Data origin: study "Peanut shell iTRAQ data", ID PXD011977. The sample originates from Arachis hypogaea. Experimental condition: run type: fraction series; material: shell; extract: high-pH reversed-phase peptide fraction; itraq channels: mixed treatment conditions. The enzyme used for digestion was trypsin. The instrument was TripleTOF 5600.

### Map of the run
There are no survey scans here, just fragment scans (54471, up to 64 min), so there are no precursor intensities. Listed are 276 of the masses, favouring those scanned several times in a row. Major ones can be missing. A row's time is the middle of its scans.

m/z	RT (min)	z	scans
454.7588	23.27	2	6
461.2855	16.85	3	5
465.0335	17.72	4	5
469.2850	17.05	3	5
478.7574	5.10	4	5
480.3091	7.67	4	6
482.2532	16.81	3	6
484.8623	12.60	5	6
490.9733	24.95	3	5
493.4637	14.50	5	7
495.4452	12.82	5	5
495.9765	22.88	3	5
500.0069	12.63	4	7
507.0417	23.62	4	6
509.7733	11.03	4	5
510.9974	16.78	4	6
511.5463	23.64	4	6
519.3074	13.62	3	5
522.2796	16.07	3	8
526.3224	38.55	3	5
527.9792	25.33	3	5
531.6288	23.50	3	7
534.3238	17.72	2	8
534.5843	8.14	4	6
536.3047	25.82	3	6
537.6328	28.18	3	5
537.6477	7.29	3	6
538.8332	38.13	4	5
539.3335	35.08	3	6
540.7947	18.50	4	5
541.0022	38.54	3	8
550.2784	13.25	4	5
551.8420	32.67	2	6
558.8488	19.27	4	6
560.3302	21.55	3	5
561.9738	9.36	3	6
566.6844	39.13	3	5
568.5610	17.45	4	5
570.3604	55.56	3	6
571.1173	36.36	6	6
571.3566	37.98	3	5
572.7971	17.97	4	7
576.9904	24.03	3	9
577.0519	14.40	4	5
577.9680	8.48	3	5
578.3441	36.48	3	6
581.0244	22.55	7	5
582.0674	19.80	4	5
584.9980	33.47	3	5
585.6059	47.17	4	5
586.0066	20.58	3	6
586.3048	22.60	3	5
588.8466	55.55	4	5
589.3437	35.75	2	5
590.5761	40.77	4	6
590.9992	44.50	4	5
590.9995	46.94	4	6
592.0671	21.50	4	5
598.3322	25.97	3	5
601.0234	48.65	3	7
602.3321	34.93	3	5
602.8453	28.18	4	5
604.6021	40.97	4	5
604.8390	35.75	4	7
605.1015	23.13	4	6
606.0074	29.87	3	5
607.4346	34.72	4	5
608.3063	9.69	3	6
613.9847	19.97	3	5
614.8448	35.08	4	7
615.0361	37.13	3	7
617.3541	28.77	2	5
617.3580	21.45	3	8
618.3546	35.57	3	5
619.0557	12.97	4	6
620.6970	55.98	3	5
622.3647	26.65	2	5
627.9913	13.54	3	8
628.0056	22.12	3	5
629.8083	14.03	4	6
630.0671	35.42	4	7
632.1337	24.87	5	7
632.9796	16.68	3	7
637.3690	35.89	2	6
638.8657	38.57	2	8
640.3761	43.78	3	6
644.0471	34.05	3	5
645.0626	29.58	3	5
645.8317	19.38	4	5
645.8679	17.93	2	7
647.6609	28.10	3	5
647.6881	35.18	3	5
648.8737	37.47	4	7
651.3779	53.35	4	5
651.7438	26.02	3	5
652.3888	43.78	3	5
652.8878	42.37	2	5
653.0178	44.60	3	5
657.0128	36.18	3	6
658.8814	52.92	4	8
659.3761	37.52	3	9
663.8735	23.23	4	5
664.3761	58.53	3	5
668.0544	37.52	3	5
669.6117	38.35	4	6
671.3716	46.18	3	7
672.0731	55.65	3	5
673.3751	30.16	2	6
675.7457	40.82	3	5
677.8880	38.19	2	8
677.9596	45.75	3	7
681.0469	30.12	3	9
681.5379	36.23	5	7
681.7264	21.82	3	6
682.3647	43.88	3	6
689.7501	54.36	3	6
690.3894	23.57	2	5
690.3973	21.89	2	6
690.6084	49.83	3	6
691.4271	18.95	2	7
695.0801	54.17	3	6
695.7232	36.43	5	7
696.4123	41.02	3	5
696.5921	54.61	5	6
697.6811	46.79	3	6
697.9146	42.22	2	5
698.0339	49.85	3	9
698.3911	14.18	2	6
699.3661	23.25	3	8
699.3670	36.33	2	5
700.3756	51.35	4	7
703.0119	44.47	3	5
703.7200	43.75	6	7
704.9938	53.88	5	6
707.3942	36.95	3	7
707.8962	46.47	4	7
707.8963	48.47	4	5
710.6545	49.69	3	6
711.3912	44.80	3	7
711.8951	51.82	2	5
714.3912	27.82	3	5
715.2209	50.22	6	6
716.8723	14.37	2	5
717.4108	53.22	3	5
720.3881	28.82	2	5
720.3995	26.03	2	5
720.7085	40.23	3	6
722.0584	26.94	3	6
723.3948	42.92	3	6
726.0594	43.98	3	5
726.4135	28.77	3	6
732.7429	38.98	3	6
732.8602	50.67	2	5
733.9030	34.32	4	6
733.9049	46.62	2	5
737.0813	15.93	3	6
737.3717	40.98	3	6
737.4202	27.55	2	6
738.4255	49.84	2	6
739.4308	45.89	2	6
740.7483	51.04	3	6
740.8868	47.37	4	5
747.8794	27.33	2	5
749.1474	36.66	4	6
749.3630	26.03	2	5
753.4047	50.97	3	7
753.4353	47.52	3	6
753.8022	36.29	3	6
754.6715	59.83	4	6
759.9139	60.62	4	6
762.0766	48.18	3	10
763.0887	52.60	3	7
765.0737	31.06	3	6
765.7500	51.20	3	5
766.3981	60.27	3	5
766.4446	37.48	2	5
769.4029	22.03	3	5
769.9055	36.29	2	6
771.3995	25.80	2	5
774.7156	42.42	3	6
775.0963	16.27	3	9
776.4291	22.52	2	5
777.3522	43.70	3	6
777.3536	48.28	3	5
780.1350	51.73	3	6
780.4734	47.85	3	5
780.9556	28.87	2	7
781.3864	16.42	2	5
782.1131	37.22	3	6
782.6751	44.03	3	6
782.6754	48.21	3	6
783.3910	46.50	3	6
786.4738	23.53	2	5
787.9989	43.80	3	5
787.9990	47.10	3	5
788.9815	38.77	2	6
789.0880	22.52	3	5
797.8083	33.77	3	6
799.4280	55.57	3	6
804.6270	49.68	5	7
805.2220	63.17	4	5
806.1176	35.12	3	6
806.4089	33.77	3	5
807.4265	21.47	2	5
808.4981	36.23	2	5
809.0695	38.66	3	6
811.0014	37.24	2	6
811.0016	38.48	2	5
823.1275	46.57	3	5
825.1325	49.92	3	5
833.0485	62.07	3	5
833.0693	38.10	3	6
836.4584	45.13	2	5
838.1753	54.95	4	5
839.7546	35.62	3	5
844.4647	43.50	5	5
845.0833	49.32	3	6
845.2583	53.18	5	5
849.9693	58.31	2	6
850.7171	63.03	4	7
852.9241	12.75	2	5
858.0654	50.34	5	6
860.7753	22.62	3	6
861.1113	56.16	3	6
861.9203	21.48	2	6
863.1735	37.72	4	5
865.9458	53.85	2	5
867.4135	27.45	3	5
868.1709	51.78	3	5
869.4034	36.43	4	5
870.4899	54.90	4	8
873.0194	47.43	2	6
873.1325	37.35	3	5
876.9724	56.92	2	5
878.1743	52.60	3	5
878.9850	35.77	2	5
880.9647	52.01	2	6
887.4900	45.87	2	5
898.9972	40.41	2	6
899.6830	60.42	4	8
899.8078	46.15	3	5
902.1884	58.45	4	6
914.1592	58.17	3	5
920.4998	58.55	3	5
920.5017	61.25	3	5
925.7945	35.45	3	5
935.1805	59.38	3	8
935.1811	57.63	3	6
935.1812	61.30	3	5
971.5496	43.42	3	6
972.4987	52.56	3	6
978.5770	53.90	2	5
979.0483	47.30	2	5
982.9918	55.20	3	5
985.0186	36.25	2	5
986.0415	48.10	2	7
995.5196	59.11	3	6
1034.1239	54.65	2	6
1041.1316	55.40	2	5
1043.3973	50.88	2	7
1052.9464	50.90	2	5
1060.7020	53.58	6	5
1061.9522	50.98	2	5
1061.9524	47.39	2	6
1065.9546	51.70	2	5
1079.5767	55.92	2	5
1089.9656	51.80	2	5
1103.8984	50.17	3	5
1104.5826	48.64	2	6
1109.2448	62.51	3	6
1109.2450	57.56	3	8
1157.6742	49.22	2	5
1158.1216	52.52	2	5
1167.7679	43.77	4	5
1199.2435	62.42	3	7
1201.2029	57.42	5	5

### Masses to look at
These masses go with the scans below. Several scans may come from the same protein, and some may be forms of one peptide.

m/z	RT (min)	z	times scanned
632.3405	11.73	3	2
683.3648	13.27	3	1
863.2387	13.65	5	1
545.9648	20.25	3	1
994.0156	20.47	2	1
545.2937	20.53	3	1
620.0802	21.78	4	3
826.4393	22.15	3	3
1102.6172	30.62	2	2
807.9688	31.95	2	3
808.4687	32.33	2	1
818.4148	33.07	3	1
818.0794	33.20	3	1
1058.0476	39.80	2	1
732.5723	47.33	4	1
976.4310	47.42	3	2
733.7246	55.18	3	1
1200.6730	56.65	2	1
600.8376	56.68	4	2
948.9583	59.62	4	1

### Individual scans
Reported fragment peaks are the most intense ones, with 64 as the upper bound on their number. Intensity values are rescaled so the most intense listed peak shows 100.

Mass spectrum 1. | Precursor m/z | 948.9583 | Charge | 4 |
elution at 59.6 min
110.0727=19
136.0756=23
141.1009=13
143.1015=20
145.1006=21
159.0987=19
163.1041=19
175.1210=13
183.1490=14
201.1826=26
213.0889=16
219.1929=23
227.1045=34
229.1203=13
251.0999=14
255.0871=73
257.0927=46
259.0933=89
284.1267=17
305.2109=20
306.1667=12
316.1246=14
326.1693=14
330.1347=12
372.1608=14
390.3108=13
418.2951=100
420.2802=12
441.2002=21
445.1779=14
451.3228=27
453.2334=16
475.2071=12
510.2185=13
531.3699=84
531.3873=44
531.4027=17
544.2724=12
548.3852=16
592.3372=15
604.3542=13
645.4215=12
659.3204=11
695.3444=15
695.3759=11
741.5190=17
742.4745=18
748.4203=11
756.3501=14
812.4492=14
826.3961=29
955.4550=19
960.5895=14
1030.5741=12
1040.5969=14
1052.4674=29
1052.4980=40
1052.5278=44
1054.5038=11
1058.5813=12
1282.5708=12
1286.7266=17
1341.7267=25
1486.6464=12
Top candidate: (+304.21)-IIPLDDSLDYGANYAHMLGFDDPEMLEFMR
Confidence: fairly confident
Alternatives: none in contention
Annotation: {"110.0727": "immonium H", "136.0756": "immonium Y", "175.1210": "y1+", "306.1667": "y2+", "390.3108": "a1+", "418.2951": "b1+", "441.2002": "internal PLDD", "453.2334": "y3+", "531.3873": "b2+", "695.3444": "y5+", "741.5190": "b4+", "826.3961": "y6+", "955.4550": "y7+", "1040.5969": "b7-H2O+", "1052.4980": "y8+", "1282.5708": "y10+", "1286.7266": "b9+", "1486.6464": "y12+"}

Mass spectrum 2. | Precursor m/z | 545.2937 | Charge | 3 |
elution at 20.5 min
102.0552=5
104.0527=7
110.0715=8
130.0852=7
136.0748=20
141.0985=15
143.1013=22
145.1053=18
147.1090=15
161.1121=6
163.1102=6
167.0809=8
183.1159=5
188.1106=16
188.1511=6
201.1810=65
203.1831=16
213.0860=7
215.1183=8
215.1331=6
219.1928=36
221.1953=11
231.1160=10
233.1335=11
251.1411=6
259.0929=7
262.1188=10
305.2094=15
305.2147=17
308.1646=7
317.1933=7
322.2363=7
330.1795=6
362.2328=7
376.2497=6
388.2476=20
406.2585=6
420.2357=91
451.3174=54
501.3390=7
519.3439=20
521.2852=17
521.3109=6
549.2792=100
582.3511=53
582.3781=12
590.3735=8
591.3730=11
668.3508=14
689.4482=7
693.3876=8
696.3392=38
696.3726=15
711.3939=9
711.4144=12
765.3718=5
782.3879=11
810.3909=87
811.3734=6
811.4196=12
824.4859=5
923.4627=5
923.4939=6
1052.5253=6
Top candidate: (+304.21)-DEFNLEMK(+304.21)
Confidence: confident
Alternatives: none in contention
Annotation: {"102.0552": "immonium E", "104.0527": "immonium M", "262.1188": "internal FN", "305.2094": "intact tag", "420.2357": "b1+", "451.3174": "y1+", "521.2852": "a2+", "549.2792": "b2+", "582.3511": "y2+", "668.3508": "a3+", "693.3876": "y3-H2O+", "696.3392": "b3+", "711.3939": "y3+", "782.3879": "a4+", "810.3909": "b4+", "824.4859": "y4+", "923.4627": "b5+", "1052.5253": "b6+"}

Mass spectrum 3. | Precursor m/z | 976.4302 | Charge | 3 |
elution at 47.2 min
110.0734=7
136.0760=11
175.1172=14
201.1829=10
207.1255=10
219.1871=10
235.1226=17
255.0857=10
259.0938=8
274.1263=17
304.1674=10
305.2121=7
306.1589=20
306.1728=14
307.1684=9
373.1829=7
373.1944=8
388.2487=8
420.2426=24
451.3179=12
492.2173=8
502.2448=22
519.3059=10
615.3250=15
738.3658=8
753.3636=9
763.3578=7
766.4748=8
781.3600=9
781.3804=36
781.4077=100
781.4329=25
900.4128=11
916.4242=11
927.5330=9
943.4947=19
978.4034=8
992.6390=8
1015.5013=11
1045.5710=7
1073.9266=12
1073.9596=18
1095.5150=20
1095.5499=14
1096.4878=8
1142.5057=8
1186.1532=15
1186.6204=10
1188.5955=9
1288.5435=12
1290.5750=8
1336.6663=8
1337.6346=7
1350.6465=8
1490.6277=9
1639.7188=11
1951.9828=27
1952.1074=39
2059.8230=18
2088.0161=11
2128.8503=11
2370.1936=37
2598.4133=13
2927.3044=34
Top candidate: (+304.21)-DVFDPHGYDSSDFYDEIEADMR
Confidence: confident
Alternatives: none in contention
Annotation: {"110.0734": "immonium H", "136.0760": "immonium Y", "175.1172": "y1+", "305.2121": "intact tag", "306.1589": "y2+", "420.2426": "b1+", "492.2173": "y4+", "519.3059": "b2+", "781.4077": "b4+", "978.4034": "y8+", "1015.5013": "b6+", "1073.9266": "y18++", "1288.5435": "y10+", "1350.6465": "b9+", "1490.6277": "y12+", "1639.7188": "b12+", "2128.8503": "y18-H2O+"}

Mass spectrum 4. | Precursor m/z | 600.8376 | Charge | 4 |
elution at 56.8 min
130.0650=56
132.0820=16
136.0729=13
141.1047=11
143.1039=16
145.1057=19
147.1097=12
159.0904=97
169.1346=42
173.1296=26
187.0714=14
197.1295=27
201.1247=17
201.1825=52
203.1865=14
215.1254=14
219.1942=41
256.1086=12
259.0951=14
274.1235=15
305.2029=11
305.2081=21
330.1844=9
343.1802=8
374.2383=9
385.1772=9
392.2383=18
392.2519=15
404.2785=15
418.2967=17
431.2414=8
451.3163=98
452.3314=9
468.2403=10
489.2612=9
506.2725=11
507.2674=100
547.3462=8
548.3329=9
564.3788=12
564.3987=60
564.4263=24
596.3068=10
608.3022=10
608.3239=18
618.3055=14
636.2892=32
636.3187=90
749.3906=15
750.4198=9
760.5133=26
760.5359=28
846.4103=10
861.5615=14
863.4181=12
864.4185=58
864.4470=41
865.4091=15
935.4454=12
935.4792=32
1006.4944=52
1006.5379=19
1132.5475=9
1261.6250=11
Top candidate: (+304.21)-SDELDAAWSLFTPVLK(+304.21)
Confidence: confident
Alternatives: none in contention
Annotation: {"159.0904": "immonium W", "187.0714": "internal DA", "305.2081": "intact tag", "392.2383": "b1+", "451.3163": "y1+", "489.2612": "b2-H2O+", "507.2674": "b2+", "564.3987": "y2+", "608.3239": "a3+", "618.3055": "b3-H2O+", "636.3187": "b3+", "749.3906": "b4+", "760.5133": "y4+", "846.4103": "b5-H2O+", "861.5615": "y5+", "864.4185": "b5+", "935.4454": "b6+", "1006.4944": "b7+"}

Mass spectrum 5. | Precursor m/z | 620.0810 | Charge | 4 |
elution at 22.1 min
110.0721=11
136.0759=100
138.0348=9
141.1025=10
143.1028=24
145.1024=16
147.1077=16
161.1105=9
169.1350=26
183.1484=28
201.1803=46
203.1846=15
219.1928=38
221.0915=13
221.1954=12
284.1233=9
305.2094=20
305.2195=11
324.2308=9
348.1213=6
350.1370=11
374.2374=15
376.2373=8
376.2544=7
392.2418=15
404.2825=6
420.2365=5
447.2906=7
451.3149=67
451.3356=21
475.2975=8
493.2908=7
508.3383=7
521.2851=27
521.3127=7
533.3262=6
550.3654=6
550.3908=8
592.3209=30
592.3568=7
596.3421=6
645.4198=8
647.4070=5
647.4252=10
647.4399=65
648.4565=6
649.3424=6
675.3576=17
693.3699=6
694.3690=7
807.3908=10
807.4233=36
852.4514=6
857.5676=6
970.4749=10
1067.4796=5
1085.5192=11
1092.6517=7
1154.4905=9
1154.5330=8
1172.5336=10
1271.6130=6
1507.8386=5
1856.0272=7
Top candidate: (+304.21)-SEATNYDSVYGEPIPVK(+304.21)
Confidence: confident
Alternatives: none in contention
Annotation: {"136.0759": "immonium Y", "221.0915": "internal YG", "284.1233": "internal GEP", "305.2094": "intact tag", "392.2418": "b1+", "451.3149": "y1+", "493.2908": "a2+", "521.2851": "b2+", "550.3908": "y2+", "592.3209": "b3+", "647.4399": "y3+", "675.3576": "b4-H2O+", "693.3699": "b4+", "807.4233": "b5+", "857.5676": "y5+", "970.4749": "b6+", "1067.4796": "b7-H2O+", "1085.5192": "b7+", "1154.5330": "b8-H2O+", "1172.5336": "b8+", "1271.6130": "b9+", "1507.8386": "y11+"}

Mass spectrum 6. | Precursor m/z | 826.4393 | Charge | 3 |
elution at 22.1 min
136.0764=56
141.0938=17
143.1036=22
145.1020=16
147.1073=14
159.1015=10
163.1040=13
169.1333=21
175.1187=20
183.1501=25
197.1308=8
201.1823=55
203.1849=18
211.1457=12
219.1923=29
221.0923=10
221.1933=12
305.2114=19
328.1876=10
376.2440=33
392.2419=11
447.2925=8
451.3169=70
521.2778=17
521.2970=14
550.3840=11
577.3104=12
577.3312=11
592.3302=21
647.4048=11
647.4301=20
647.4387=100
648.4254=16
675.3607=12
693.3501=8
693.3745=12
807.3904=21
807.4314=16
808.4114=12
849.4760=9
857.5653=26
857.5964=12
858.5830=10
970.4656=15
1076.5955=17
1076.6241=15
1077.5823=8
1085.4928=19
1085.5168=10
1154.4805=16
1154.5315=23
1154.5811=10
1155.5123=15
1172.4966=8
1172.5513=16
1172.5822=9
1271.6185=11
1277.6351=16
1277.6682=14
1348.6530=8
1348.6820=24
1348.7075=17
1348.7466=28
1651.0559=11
Same neutral mass as scan 5, in a different charge state and at about the same time. Shared peaks include scan 5's b6+, b7+, b8+, b9+, y1+, y2+, y3+ and y5+.
Top candidate: (+304.21)-SEATNYDSVYGEPIPVK(+304.21)
Confidence: confident
Alternatives: none in contention
Annotation: {"136.0764": "immonium Y", "305.2114": "intact tag", "392.2419": "b1+", "451.3169": "y1+", "521.2778": "b2+", "550.3840": "y2+", "592.3302": "b3+", "647.4387": "y3+", "675.3607": "b4-H2O+", "693.3745": "b4+", "857.5653": "y5+", "970.4656": "b6+", "1085.5168": "b7+", "1154.5315": "b8-H2O+", "1155.5123": "b8-NH3+", "1172.5513": "b8+", "1271.6185": "b9+"}

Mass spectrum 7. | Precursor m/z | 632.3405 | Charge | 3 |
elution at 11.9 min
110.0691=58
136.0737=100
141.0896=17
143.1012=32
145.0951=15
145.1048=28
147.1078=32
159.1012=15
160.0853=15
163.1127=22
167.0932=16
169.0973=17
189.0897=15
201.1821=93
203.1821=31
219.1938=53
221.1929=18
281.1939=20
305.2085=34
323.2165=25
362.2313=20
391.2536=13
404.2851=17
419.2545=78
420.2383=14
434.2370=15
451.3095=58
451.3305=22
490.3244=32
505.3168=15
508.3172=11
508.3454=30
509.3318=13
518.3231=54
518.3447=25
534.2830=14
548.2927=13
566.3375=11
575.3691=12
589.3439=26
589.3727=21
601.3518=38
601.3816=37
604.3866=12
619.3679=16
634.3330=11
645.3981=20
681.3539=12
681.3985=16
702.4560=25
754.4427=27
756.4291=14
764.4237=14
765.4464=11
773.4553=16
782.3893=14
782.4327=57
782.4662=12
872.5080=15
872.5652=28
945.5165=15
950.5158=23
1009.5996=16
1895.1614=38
Top candidate: (+304.21)-GGVTYPAYTDDK(+304.21)
Confidence: confident
Alternatives: none in contention
Annotation: {"136.0737": "immonium Y", "305.2085": "intact tag", "362.2313": "b1+", "391.2536": "a2+", "419.2545": "b2+", "451.3095": "y1+", "490.3244": "a3+", "518.3231": "b3+", "548.2927": "y7-H2O++", "566.3375": "y2+", "601.3518": "b4-H2O+", "619.3679": "b4+", "681.3539": "y3+", "764.4237": "b5-H2O+", "782.4327": "b5+", "950.5158": "b7+"}

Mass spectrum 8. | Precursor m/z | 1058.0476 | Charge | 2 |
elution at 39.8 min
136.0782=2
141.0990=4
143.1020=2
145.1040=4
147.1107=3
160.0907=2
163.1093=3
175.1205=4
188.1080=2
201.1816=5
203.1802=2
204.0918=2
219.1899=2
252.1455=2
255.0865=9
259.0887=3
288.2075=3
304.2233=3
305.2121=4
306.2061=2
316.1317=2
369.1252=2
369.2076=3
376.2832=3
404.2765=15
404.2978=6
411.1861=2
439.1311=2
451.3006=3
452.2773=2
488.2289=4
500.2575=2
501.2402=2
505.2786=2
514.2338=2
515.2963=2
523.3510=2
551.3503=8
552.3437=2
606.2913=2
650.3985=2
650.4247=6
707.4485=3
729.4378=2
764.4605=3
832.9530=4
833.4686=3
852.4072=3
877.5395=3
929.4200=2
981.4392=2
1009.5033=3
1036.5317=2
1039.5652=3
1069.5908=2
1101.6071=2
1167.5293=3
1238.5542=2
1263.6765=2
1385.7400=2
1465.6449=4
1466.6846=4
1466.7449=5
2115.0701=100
Top candidate: (+304.21)-VFVGGLAWETQSETMR
Confidence: confident
Alternatives: none in contention
Annotation: {"175.1205": "y1+", "305.2121": "intact tag", "376.2832": "a1+", "404.2765": "b1+", "523.3510": "a2+", "551.3503": "b2+", "650.4247": "b3+", "707.4485": "b4+", "764.4605": "b5+", "852.4072": "y7+", "877.5395": "b6+", "981.4392": "y8+", "1167.5293": "y9+", "1238.5542": "y10+", "1465.6449": "y13+"}

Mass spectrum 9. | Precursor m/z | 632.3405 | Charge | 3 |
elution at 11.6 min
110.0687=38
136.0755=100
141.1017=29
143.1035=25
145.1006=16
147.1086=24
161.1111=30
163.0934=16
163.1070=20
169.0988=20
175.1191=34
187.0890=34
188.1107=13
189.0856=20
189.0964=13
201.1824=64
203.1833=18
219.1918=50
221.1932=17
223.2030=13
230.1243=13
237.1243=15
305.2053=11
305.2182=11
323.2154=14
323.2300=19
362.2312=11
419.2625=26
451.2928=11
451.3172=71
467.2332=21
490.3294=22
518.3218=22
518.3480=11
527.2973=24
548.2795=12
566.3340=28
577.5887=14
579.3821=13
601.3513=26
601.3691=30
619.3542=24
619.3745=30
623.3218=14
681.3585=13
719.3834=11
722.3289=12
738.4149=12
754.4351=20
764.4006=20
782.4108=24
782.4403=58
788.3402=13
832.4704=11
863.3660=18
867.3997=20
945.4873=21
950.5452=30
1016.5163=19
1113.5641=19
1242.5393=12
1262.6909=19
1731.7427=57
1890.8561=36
Same precursor as scan 7 and at about the same time. Recurring here: scan 7's b1+, b2+, b3+, b4+, b5+, y1+, y2+ and y3+.
Top candidate: (+304.21)-GGVTYPAYTDDK(+304.21)
Confidence: confident
Alternatives: none in contention
Annotation: {"136.0755": "immonium Y", "362.2312": "b1+", "419.2625": "b2+", "451.3172": "y1+", "490.3294": "a3+", "518.3218": "b3+", "548.2795": "y7-H2O++", "566.3340": "y2+", "601.3691": "b4-H2O+", "619.3745": "b4+", "681.3585": "y3+", "754.4351": "a5+", "764.4006": "y4-H2O+", "782.4108": "y4+", "782.4403": "b5+", "945.4873": "y5+", "1016.5163": "y6+", "1113.5641": "y7+"}

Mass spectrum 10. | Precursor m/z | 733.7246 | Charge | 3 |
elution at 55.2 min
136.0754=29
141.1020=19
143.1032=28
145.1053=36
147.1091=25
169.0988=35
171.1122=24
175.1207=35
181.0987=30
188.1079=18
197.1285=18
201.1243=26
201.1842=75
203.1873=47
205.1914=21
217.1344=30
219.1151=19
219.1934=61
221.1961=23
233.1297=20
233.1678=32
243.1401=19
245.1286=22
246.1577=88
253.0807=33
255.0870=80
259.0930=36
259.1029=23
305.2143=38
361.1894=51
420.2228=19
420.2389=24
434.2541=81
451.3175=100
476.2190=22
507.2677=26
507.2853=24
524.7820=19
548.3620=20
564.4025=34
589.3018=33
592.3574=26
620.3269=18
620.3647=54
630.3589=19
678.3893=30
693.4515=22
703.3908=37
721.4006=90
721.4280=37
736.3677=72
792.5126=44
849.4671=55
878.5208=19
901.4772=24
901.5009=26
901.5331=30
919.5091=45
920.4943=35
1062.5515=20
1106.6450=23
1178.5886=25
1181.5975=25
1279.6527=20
Top candidate: (+304.21)-DSLTPTFAAAALFIDN(+0.98)AR
Confidence: confident
Alternatives: none in contention
Annotation: {"175.1207": "y1+", "181.0987": "y3++", "246.1577": "y2+", "305.2143": "intact tag", "361.1894": "y3+", "420.2389": "b1+", "476.2190": "y4+", "507.2677": "b2+", "589.3018": "y5+", "592.3574": "a3+", "620.3647": "b3+", "703.3908": "b4-H2O+", "721.4006": "b4+", "736.3677": "y6+", "849.4671": "y7+", "901.5009": "b6-H2O+", "919.5091": "b6+", "920.4943": "y8+", "1062.5515": "y10+"}

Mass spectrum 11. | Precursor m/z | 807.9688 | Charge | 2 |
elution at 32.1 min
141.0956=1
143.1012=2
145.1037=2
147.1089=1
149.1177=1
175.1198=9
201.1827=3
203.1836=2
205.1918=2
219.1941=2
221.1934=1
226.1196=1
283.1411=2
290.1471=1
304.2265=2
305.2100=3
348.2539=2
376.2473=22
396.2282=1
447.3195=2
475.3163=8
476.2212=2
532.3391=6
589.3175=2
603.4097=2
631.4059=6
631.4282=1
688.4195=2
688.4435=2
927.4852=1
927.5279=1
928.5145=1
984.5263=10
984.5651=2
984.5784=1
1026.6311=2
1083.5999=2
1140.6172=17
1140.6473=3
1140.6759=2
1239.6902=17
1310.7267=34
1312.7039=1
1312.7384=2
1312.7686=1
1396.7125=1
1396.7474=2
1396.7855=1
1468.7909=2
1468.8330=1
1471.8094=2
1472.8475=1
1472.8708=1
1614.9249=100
Top candidate: (+304.21)-AVGVGPQLIWDR
Confidence: confident
Alternatives: none in contention
Annotation: {"175.1198": "y1+", "283.1411": "internal GPQ", "290.1471": "y2+", "305.2100": "intact tag", "348.2539": "a1+", "376.2473": "b1+", "447.3195": "a2+", "475.3163": "b2+", "476.2212": "y3+", "532.3391": "b3+", "589.3175": "y4+", "603.4097": "a4+", "631.4059": "b4+", "688.4195": "b5+", "984.5263": "y8+", "1026.6311": "b8+", "1083.5999": "y9+", "1140.6172": "y10+", "1239.6902": "y11+", "1614.9249": "precursor+"}

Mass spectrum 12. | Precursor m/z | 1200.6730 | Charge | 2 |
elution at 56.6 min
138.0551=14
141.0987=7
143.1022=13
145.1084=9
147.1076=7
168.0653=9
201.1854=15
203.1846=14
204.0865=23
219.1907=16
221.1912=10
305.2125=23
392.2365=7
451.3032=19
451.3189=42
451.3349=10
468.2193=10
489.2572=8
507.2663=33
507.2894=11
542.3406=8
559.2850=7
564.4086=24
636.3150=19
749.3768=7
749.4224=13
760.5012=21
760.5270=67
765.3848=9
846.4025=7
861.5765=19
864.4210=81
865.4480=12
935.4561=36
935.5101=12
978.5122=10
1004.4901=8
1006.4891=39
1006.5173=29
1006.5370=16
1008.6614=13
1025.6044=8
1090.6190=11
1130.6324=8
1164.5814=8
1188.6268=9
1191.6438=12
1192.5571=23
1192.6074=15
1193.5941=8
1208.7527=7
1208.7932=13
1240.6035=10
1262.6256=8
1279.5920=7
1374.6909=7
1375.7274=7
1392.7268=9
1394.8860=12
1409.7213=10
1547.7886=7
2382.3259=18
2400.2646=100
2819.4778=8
Same neutral mass as scan 4, in a different charge state and at about the same time. Shared peaks include scan 4's b3+, b5+, b6+, b7+, y1+, y2+, y4+ and y5+.
Top candidate: (+304.21)-SDELDAAWSLFTPVLK(+304.21)
Confidence: confident
Alternatives: none in contention
Annotation: {"305.2125": "intact tag", "451.3189": "y1+", "489.2572": "b2-H2O+", "507.2663": "b2+", "564.4086": "y2+", "636.3150": "b3+", "760.5270": "y4+", "846.4025": "b5-H2O+", "861.5765": "y5+", "864.4210": "b5+", "935.4561": "b6+", "1006.4891": "b7+", "1164.5814": "a8+", "1191.6438": "precursor-H2O++", "1192.5571": "b8+", "1208.7527": "y8+", "1279.5920": "b9+", "1374.6909": "b10-H2O+"}

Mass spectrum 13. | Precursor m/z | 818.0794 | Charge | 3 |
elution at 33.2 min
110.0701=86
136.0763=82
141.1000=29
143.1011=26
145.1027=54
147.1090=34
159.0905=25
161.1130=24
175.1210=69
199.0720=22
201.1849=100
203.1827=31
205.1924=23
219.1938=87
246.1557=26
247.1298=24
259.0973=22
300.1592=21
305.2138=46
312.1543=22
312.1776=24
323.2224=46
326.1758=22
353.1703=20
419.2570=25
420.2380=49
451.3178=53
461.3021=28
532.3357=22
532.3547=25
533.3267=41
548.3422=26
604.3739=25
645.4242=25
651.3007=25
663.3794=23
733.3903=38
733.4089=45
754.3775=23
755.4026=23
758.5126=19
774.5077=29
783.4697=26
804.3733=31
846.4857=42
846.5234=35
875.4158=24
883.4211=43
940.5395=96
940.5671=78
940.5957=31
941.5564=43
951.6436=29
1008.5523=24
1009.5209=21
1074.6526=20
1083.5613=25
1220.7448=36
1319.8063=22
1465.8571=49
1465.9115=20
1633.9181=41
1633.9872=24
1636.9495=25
Top candidate: (+304.21)-DIAELYGSESSLEAIEEHR
Confidence: confident
Alternatives: none in contention
Annotation: {"110.0701": "immonium H", "136.0763": "immonium Y", "175.1210": "y1+", "305.2138": "intact tag", "312.1776": "y2+", "420.2380": "b1+", "533.3267": "b2+", "733.4089": "b4+", "754.3775": "y6+", "846.4857": "b5+", "883.4211": "y7+", "1083.5613": "y9+"}

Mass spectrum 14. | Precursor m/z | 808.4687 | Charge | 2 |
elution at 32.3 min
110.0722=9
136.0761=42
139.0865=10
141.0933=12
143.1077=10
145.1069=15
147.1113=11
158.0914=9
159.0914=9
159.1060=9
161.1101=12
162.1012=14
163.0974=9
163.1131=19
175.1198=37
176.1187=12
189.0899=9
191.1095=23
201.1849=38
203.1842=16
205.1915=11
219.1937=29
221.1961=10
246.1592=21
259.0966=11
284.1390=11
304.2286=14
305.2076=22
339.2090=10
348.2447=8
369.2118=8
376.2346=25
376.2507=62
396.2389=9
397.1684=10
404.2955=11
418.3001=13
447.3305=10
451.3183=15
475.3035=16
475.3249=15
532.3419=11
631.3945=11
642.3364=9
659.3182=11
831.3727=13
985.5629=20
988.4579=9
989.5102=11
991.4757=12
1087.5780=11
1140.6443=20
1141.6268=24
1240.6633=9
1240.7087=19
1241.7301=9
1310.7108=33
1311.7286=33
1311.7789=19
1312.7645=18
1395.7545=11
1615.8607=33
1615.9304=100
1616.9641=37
Top candidate: (+304.21)-AVGVGPQLIWDR with an M+1 precursor
Confidence: doubtful
Alternatives: (+304.21)-AVEYGNK(+304.21)AR, doubtful
Annotation, assuming the first: {"158.0914": "y1-NH3+", "159.0914": "immonium W", "175.1198": "y1+", "376.2507": "b1+", "447.3305": "a2+", "475.3249": "b2+", "532.3419": "b3+"}

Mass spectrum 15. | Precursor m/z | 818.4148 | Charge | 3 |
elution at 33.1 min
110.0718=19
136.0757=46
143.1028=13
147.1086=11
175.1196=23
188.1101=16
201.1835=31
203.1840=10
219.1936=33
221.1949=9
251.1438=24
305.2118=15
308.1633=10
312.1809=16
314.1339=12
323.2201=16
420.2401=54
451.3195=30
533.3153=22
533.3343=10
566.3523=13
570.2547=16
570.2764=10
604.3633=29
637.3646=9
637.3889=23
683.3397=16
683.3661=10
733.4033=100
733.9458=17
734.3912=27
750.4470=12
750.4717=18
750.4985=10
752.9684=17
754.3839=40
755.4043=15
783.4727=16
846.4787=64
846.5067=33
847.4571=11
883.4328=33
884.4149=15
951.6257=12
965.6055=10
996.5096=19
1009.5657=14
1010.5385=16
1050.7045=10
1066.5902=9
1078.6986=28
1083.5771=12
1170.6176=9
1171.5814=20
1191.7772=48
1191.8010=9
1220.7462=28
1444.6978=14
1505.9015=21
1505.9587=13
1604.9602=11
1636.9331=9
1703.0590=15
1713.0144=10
Top candidate: (+304.21)-DIAELYGSESSLEAIEEHR with an M+1 precursor
Confidence: confident
Alternatives: none in contention
Annotation: {"110.0718": "immonium H", "136.0757": "immonium Y", "175.1196": "y1+", "305.2118": "intact tag", "312.1809": "y2+", "420.2401": "b1+", "533.3153": "b2+", "570.2547": "y4+", "604.3633": "b3+", "683.3397": "y5+", "733.4033": "b4+", "754.3839": "y6+", "846.4787": "b5+", "883.4328": "y7+", "996.5096": "y8+", "1009.5657": "b6+", "1066.5902": "b7+"}

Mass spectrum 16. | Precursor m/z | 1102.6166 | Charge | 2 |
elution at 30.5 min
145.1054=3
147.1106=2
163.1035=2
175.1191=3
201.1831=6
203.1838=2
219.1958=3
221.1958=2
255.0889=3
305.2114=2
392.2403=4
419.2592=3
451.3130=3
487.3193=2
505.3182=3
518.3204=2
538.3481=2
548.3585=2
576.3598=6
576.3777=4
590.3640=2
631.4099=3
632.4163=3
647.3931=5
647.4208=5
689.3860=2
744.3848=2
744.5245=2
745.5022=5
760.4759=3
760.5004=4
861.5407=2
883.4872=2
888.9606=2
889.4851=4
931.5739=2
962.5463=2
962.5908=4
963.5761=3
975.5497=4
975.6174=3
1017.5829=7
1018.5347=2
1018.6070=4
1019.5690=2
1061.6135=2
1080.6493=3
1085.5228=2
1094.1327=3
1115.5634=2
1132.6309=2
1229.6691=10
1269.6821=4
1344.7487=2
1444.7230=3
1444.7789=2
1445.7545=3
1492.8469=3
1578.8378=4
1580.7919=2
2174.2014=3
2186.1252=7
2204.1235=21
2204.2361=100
Top candidate: (+304.21)-SLAALTNPDGATVVSTINR
Confidence: confident
Alternatives: none in contention
Annotation: {"175.1191": "y1+", "305.2114": "intact tag", "392.2403": "b1+", "487.3193": "b2-H2O+", "505.3182": "b2+", "548.3585": "a3+", "576.3598": "b3+", "647.3931": "b4+", "689.3860": "y6+", "760.4759": "b5+", "861.5407": "b6+", "889.4851": "y8+", "975.5497": "b7+", "1017.5829": "y10+", "1115.5634": "y11-NH3+", "1444.7230": "y14+"}

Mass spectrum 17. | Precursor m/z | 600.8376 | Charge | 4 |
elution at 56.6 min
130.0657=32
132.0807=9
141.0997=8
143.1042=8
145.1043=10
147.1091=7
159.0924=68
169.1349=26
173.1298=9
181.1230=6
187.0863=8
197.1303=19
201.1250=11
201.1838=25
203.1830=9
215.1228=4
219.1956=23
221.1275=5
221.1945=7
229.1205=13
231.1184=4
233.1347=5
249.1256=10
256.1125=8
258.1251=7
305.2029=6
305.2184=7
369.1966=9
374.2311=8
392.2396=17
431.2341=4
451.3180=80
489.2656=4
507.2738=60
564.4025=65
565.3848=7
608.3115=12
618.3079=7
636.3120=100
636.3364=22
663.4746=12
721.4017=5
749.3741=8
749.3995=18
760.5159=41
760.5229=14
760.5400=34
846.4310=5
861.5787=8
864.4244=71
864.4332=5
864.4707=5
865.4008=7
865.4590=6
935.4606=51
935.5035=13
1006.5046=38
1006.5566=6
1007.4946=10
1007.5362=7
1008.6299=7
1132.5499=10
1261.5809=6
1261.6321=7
Same precursor as scan 4 and at about the same time. Shared peaks include that scan's b4+, b5+, b6+, b7+, y1+, y2+, y4+ and y5+.
Top candidate: (+304.21)-SDELDAAWSLFTPVLK(+304.21)
Confidence: confident
Alternatives: none in contention
Annotation: {"159.0924": "immonium W", "169.1349": "internal PV-CO", "173.1298": "internal SL-CO", "197.1303": "internal PV", "201.1250": "internal SL", "221.1275": "internal FT-CO", "229.1205": "internal LD", "249.1256": "internal FT", "258.1251": "internal AW", "392.2396": "b1+", "451.3180": "y1+", "489.2656": "b2-H2O+", "507.2738": "b2+", "564.4025": "y2+", "608.3115": "a3+", "618.3079": "b3-H2O+", "636.3120": "b3+", "663.4746": "y3+", "721.4017": "a4+", "749.3995": "b4+", "760.5229": "y4+", "846.4310": "b5-H2O+", "861.5787": "y5+", "864.4244": "b5+", "935.4606": "b6+", "1006.5046": "b7+", "1008.6299": "y6+", "1261.5809": "b9-H2O+"}

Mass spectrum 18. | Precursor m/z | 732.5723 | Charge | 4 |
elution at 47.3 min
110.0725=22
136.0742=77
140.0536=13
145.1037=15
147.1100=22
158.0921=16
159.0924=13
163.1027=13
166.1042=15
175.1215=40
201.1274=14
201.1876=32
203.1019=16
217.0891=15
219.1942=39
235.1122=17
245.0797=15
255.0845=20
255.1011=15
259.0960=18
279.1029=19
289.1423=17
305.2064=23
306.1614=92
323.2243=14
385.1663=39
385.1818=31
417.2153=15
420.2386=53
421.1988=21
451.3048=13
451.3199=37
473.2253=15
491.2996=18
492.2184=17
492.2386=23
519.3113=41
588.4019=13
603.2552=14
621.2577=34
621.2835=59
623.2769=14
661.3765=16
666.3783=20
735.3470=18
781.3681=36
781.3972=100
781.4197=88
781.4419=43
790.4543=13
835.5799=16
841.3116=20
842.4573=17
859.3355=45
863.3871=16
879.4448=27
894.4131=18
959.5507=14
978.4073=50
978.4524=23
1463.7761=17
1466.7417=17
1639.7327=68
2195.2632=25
The same neutral mass as scan 3, in a different charge state and at about the same time. Shared peaks include scan 3's b1+, b2+, b4+, b12+, y1+, y2+, y4+ and y8+.
Top candidate: (+304.21)-DVFDPHGYDSSDFYDEIEADMR
Confidence: confident
Alternatives: none in contention
Annotation: {"110.0725": "immonium H", "136.0742": "immonium Y", "158.0921": "y1-NH3+", "175.1215": "y1+", "306.1614": "y2+", "420.2386": "b1+", "492.2184": "y4+", "519.3113": "b2+", "603.2552": "y5-H2O+", "621.2577": "y5+", "666.3783": "b3+", "781.3972": "b4+", "863.3871": "y7+", "978.4073": "y8+", "1639.7327": "b12+"}

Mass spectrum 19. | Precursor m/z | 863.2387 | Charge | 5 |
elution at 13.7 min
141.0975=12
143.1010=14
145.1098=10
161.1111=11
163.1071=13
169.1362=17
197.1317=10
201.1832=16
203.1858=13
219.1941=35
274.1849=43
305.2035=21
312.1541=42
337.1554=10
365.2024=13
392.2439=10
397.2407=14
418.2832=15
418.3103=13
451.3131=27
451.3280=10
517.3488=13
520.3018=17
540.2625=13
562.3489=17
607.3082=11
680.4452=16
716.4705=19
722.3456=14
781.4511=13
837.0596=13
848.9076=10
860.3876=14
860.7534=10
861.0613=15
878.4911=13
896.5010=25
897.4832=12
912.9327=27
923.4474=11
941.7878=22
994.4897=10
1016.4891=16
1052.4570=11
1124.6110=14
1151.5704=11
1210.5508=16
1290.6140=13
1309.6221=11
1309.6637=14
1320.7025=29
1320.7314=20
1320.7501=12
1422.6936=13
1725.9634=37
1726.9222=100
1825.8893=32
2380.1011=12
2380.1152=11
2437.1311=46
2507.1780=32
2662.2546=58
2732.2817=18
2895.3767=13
Top candidate: (+304.21)-SQSDSNEVAVHTHQPQQSDGAATAAAVPVDIDTTQK(+304.21)
Confidence: fairly confident
Alternatives: none in contention
Annotation: {"312.1541": "internal PVD", "392.2439": "b1+", "451.3131": "y1+", "520.3018": "b2+", "540.2625": "internal PVDID", "562.3489": "y2-NH3+", "781.4511": "y12++", "848.9076": "b13++", "878.4911": "y5-H2O+", "896.5010": "y5+", "912.9327": "b14++", "923.4474": "b6+", "1016.4891": "b16-H2O++", "1124.6110": "y7+", "1210.5508": "b20-NH3++", "1320.7314": "y9+", "2380.1011": "b19+", "2437.1311": "b20+", "2662.2546": "b23-H2O+"}

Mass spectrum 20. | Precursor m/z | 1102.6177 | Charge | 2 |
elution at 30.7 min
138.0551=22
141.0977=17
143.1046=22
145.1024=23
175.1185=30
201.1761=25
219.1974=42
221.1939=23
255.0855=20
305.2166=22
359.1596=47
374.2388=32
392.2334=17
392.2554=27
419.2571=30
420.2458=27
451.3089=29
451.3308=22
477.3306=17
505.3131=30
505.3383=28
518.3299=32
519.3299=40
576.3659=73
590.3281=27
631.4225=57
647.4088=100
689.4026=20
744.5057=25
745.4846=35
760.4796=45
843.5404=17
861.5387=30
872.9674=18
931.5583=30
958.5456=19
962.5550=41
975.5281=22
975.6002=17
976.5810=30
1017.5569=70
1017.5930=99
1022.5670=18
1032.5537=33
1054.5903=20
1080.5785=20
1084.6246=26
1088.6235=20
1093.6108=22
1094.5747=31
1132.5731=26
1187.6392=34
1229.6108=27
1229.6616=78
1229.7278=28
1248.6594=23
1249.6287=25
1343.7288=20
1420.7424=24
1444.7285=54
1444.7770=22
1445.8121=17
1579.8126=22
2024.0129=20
The same precursor as scan 16 and at about the same time. Recurring here: scan 16's b3+, b4+, b5+, b6+, y1+, y6+ and y14+.
Top candidate: (+304.21)-SLAALTNPDGATVVSTINR
Confidence: confident
Alternatives: none in contention
Annotation: {"175.1185": "y1+", "477.3306": "a2+", "505.3383": "b2+", "576.3659": "b3+", "590.3281": "y5+", "647.4088": "b4+", "689.4026": "y6+", "760.4796": "b5+", "843.5404": "b6-H2O+", "861.5387": "b6+", "958.5456": "b7-NH3+", "1017.5569": "y10+", "1093.6108": "precursor-H2O++", "1132.5731": "y11+", "1187.6392": "b9+", "1229.6616": "y12+", "1444.7285": "y14+"}

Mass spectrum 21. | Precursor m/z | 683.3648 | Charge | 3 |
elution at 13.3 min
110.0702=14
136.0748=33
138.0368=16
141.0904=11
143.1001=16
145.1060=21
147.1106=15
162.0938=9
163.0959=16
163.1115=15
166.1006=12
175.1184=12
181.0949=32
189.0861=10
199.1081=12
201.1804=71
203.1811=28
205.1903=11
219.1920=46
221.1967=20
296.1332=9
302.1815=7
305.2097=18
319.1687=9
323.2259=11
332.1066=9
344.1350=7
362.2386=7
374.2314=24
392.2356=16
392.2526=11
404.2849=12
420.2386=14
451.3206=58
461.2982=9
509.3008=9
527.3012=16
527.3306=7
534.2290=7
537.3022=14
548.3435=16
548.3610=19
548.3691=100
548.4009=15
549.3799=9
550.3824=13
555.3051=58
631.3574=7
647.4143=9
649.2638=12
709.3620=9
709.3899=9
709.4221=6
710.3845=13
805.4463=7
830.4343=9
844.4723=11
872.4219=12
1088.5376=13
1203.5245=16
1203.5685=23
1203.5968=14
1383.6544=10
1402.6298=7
Top candidate: (+304.21)-SYPGYTDDPTVPK(+304.21)
Confidence: confident
Alternatives: none in contention
Annotation: {"136.0748": "immonium Y", "392.2526": "b1+", "451.3206": "y1+", "537.3022": "b2-H2O+", "548.3691": "y2+", "555.3051": "b2+", "709.3899": "b4+", "1088.5376": "b7+", "1203.5685": "b8+", "1383.6544": "b10-H2O+"}

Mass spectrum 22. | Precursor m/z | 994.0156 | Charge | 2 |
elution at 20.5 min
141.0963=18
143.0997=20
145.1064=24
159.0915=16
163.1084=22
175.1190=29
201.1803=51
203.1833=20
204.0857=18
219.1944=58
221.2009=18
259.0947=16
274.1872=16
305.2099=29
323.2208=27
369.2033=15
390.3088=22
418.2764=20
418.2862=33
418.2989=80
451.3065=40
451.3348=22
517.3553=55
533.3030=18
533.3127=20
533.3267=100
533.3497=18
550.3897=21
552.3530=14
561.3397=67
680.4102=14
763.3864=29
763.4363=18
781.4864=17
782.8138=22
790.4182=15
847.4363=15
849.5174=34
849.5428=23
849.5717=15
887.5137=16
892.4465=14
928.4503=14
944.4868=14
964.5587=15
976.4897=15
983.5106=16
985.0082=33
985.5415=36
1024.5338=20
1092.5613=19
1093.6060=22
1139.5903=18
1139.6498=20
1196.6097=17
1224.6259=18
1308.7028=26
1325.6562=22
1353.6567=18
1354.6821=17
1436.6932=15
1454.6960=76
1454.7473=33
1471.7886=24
Top candidate: (+304.21)-LN(+0.98)TSSSSLESDSSLVR
Confidence: confident
Alternatives: none in contention
Annotation: {"175.1190": "y1+", "274.1872": "y2+", "390.3088": "a1+", "418.2989": "b1+", "533.3267": "b2+", "561.3397": "y5+", "763.3864": "y7+", "790.4182": "b5-H2O+", "892.4465": "y8+", "985.0082": "precursor-H2O++", "1092.5613": "y10+", "1224.6259": "b9+", "1353.6567": "y13+", "1436.6932": "y14-H2O+", "1454.6960": "y14+"}

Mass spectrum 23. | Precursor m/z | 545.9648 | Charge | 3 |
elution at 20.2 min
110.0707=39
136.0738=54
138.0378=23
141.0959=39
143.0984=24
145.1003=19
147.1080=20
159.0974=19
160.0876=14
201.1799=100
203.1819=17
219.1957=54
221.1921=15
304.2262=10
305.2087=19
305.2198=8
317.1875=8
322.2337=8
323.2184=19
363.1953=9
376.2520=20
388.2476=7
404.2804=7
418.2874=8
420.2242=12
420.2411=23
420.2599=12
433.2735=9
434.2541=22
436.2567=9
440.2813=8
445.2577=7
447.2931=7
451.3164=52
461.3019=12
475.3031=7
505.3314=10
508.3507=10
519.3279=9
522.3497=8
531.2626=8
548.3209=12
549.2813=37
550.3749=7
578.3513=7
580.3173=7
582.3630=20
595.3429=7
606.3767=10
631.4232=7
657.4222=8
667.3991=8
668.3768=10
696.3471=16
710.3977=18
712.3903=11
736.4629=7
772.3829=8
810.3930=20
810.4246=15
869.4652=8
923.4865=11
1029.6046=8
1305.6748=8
Top candidate: (+304.21)-DEFNLEMK(+304.21) with an M+2 precursor
Confidence: confident
Alternatives: none in contention
Annotation: {"420.2411": "b1+", "451.3164": "y1+", "531.2626": "b2-H2O+", "549.2813": "b2+", "582.3630": "y2+", "696.3471": "b3+", "810.3930": "b4+", "923.4865": "b5+"}

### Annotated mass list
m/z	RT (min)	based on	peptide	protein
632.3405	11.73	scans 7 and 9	(+304.21)-GGVTYPAYTDDK(+304.21)	Glucose-6-phosphate 1-dehydrogenase (A0A445DAE4)
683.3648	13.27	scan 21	(+304.21)-SYPGYTDDPTVPK(+304.21)	a variant or close relative of Glucose-6-phosphate 1-dehydrogenase (A0A445DAE4)
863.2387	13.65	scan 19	(+304.21)-SQSDSNEVAVHTHQPQQSDGAATAAAVPVDIDTTQK(+304.21)	Glucose-6-phosphate 1-dehydrogenase (A0A445DAE4)
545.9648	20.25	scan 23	(+304.21)-DEFNLEMK(+304.21) with an M+2 precursor	GS catalytic domain-containing protein (A0A445E722)
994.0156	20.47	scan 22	(+304.21)-LN(+0.98)TSSSSLESDSSLVR	GS catalytic domain-containing protein (A0A445E722)
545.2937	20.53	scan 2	(+304.21)-DEFNLEMK(+304.21)	GS catalytic domain-containing protein (A0A445E722)
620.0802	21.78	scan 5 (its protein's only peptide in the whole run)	(+304.21)-SEATNYDSVYGEPIPVK(+304.21)	Proteasome subunit alpha type (A0A444X9P4) (rests on one peptide)
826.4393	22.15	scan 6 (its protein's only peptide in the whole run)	(+304.21)-SEATNYDSVYGEPIPVK(+304.21)	Proteasome subunit alpha type (A0A444X9P4) (rests on one peptide)
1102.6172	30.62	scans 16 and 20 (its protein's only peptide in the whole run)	(+304.21)-SLAALTNPDGATVVSTINR	COQ3 (rests on one peptide)
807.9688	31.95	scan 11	(+304.21)-AVGVGPQLIWDR	Citrate synthase (A0A444Y174)
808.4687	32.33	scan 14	(+304.21)-AVGVGPQLIWDR with an M+1 precursor (only a guess)	Citrate synthase (A0A444Y174), if the peptide is right
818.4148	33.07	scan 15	(+304.21)-DIAELYGSESSLEAIEEHR with an M+1 precursor	GS catalytic domain-containing protein (A0A445E722)
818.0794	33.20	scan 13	(+304.21)-DIAELYGSESSLEAIEEHR	GS catalytic domain-containing protein (A0A445E722)
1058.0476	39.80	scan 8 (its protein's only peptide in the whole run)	(+304.21)-VFVGGLAWETQSETMR	RRM domain-containing protein (A0A444YVW2) (rests on one peptide)
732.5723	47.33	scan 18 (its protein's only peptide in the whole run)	(+304.21)-DVFDPHGYDSSDFYDEIEADMR	SAP30-binding protein (A0A444WXB4) (rests on one peptide)
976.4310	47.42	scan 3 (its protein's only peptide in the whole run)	(+304.21)-DVFDPHGYDSSDFYDEIEADMR	SAP30-binding protein (A0A444WXB4) (rests on one peptide)
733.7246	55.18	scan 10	(+304.21)-DSLTPTFAAAALFIDN(+0.98)AR	Glucose-6-phosphate 1-dehydrogenase (A0A445DAE4)
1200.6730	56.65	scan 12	(+304.21)-SDELDAAWSLFTPVLK(+304.21)	Glucose-6-phosphate 1-dehydrogenase (A0A445DAE4)
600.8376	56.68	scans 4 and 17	(+304.21)-SDELDAAWSLFTPVLK(+304.21)	Glucose-6-phosphate 1-dehydrogenase (A0A445DAE4)
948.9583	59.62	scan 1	(+304.21)-IIPLDDSLDYGANYAHMLGFDDPEMLEFMR	Citrate synthase (A0A444Y174)

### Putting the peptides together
- Scans 1 and 11: 2 peptides of Citrate synthase (Ahy_B08g090967, A0A444Y174). These scans cover residues 233-262 and 436-447 of its 470 residues. Scan 14 may belong here too.
- Scans 2, 13, 15, 22 and 23: 3 peptides of GS catalytic domain-containing protein (Ahy_A02g005534, A0A445E722). These scans cover residues 59-77, 386-401 and 508-515 of its 828 residues.
- Scans 4, 7, 9, 10, 12, 17, 19 and 21: 5 peptides of Glucose-6-phosphate 1-dehydrogenase (Ahy_A04g017237, A0A445DAE4) or of its close relatives.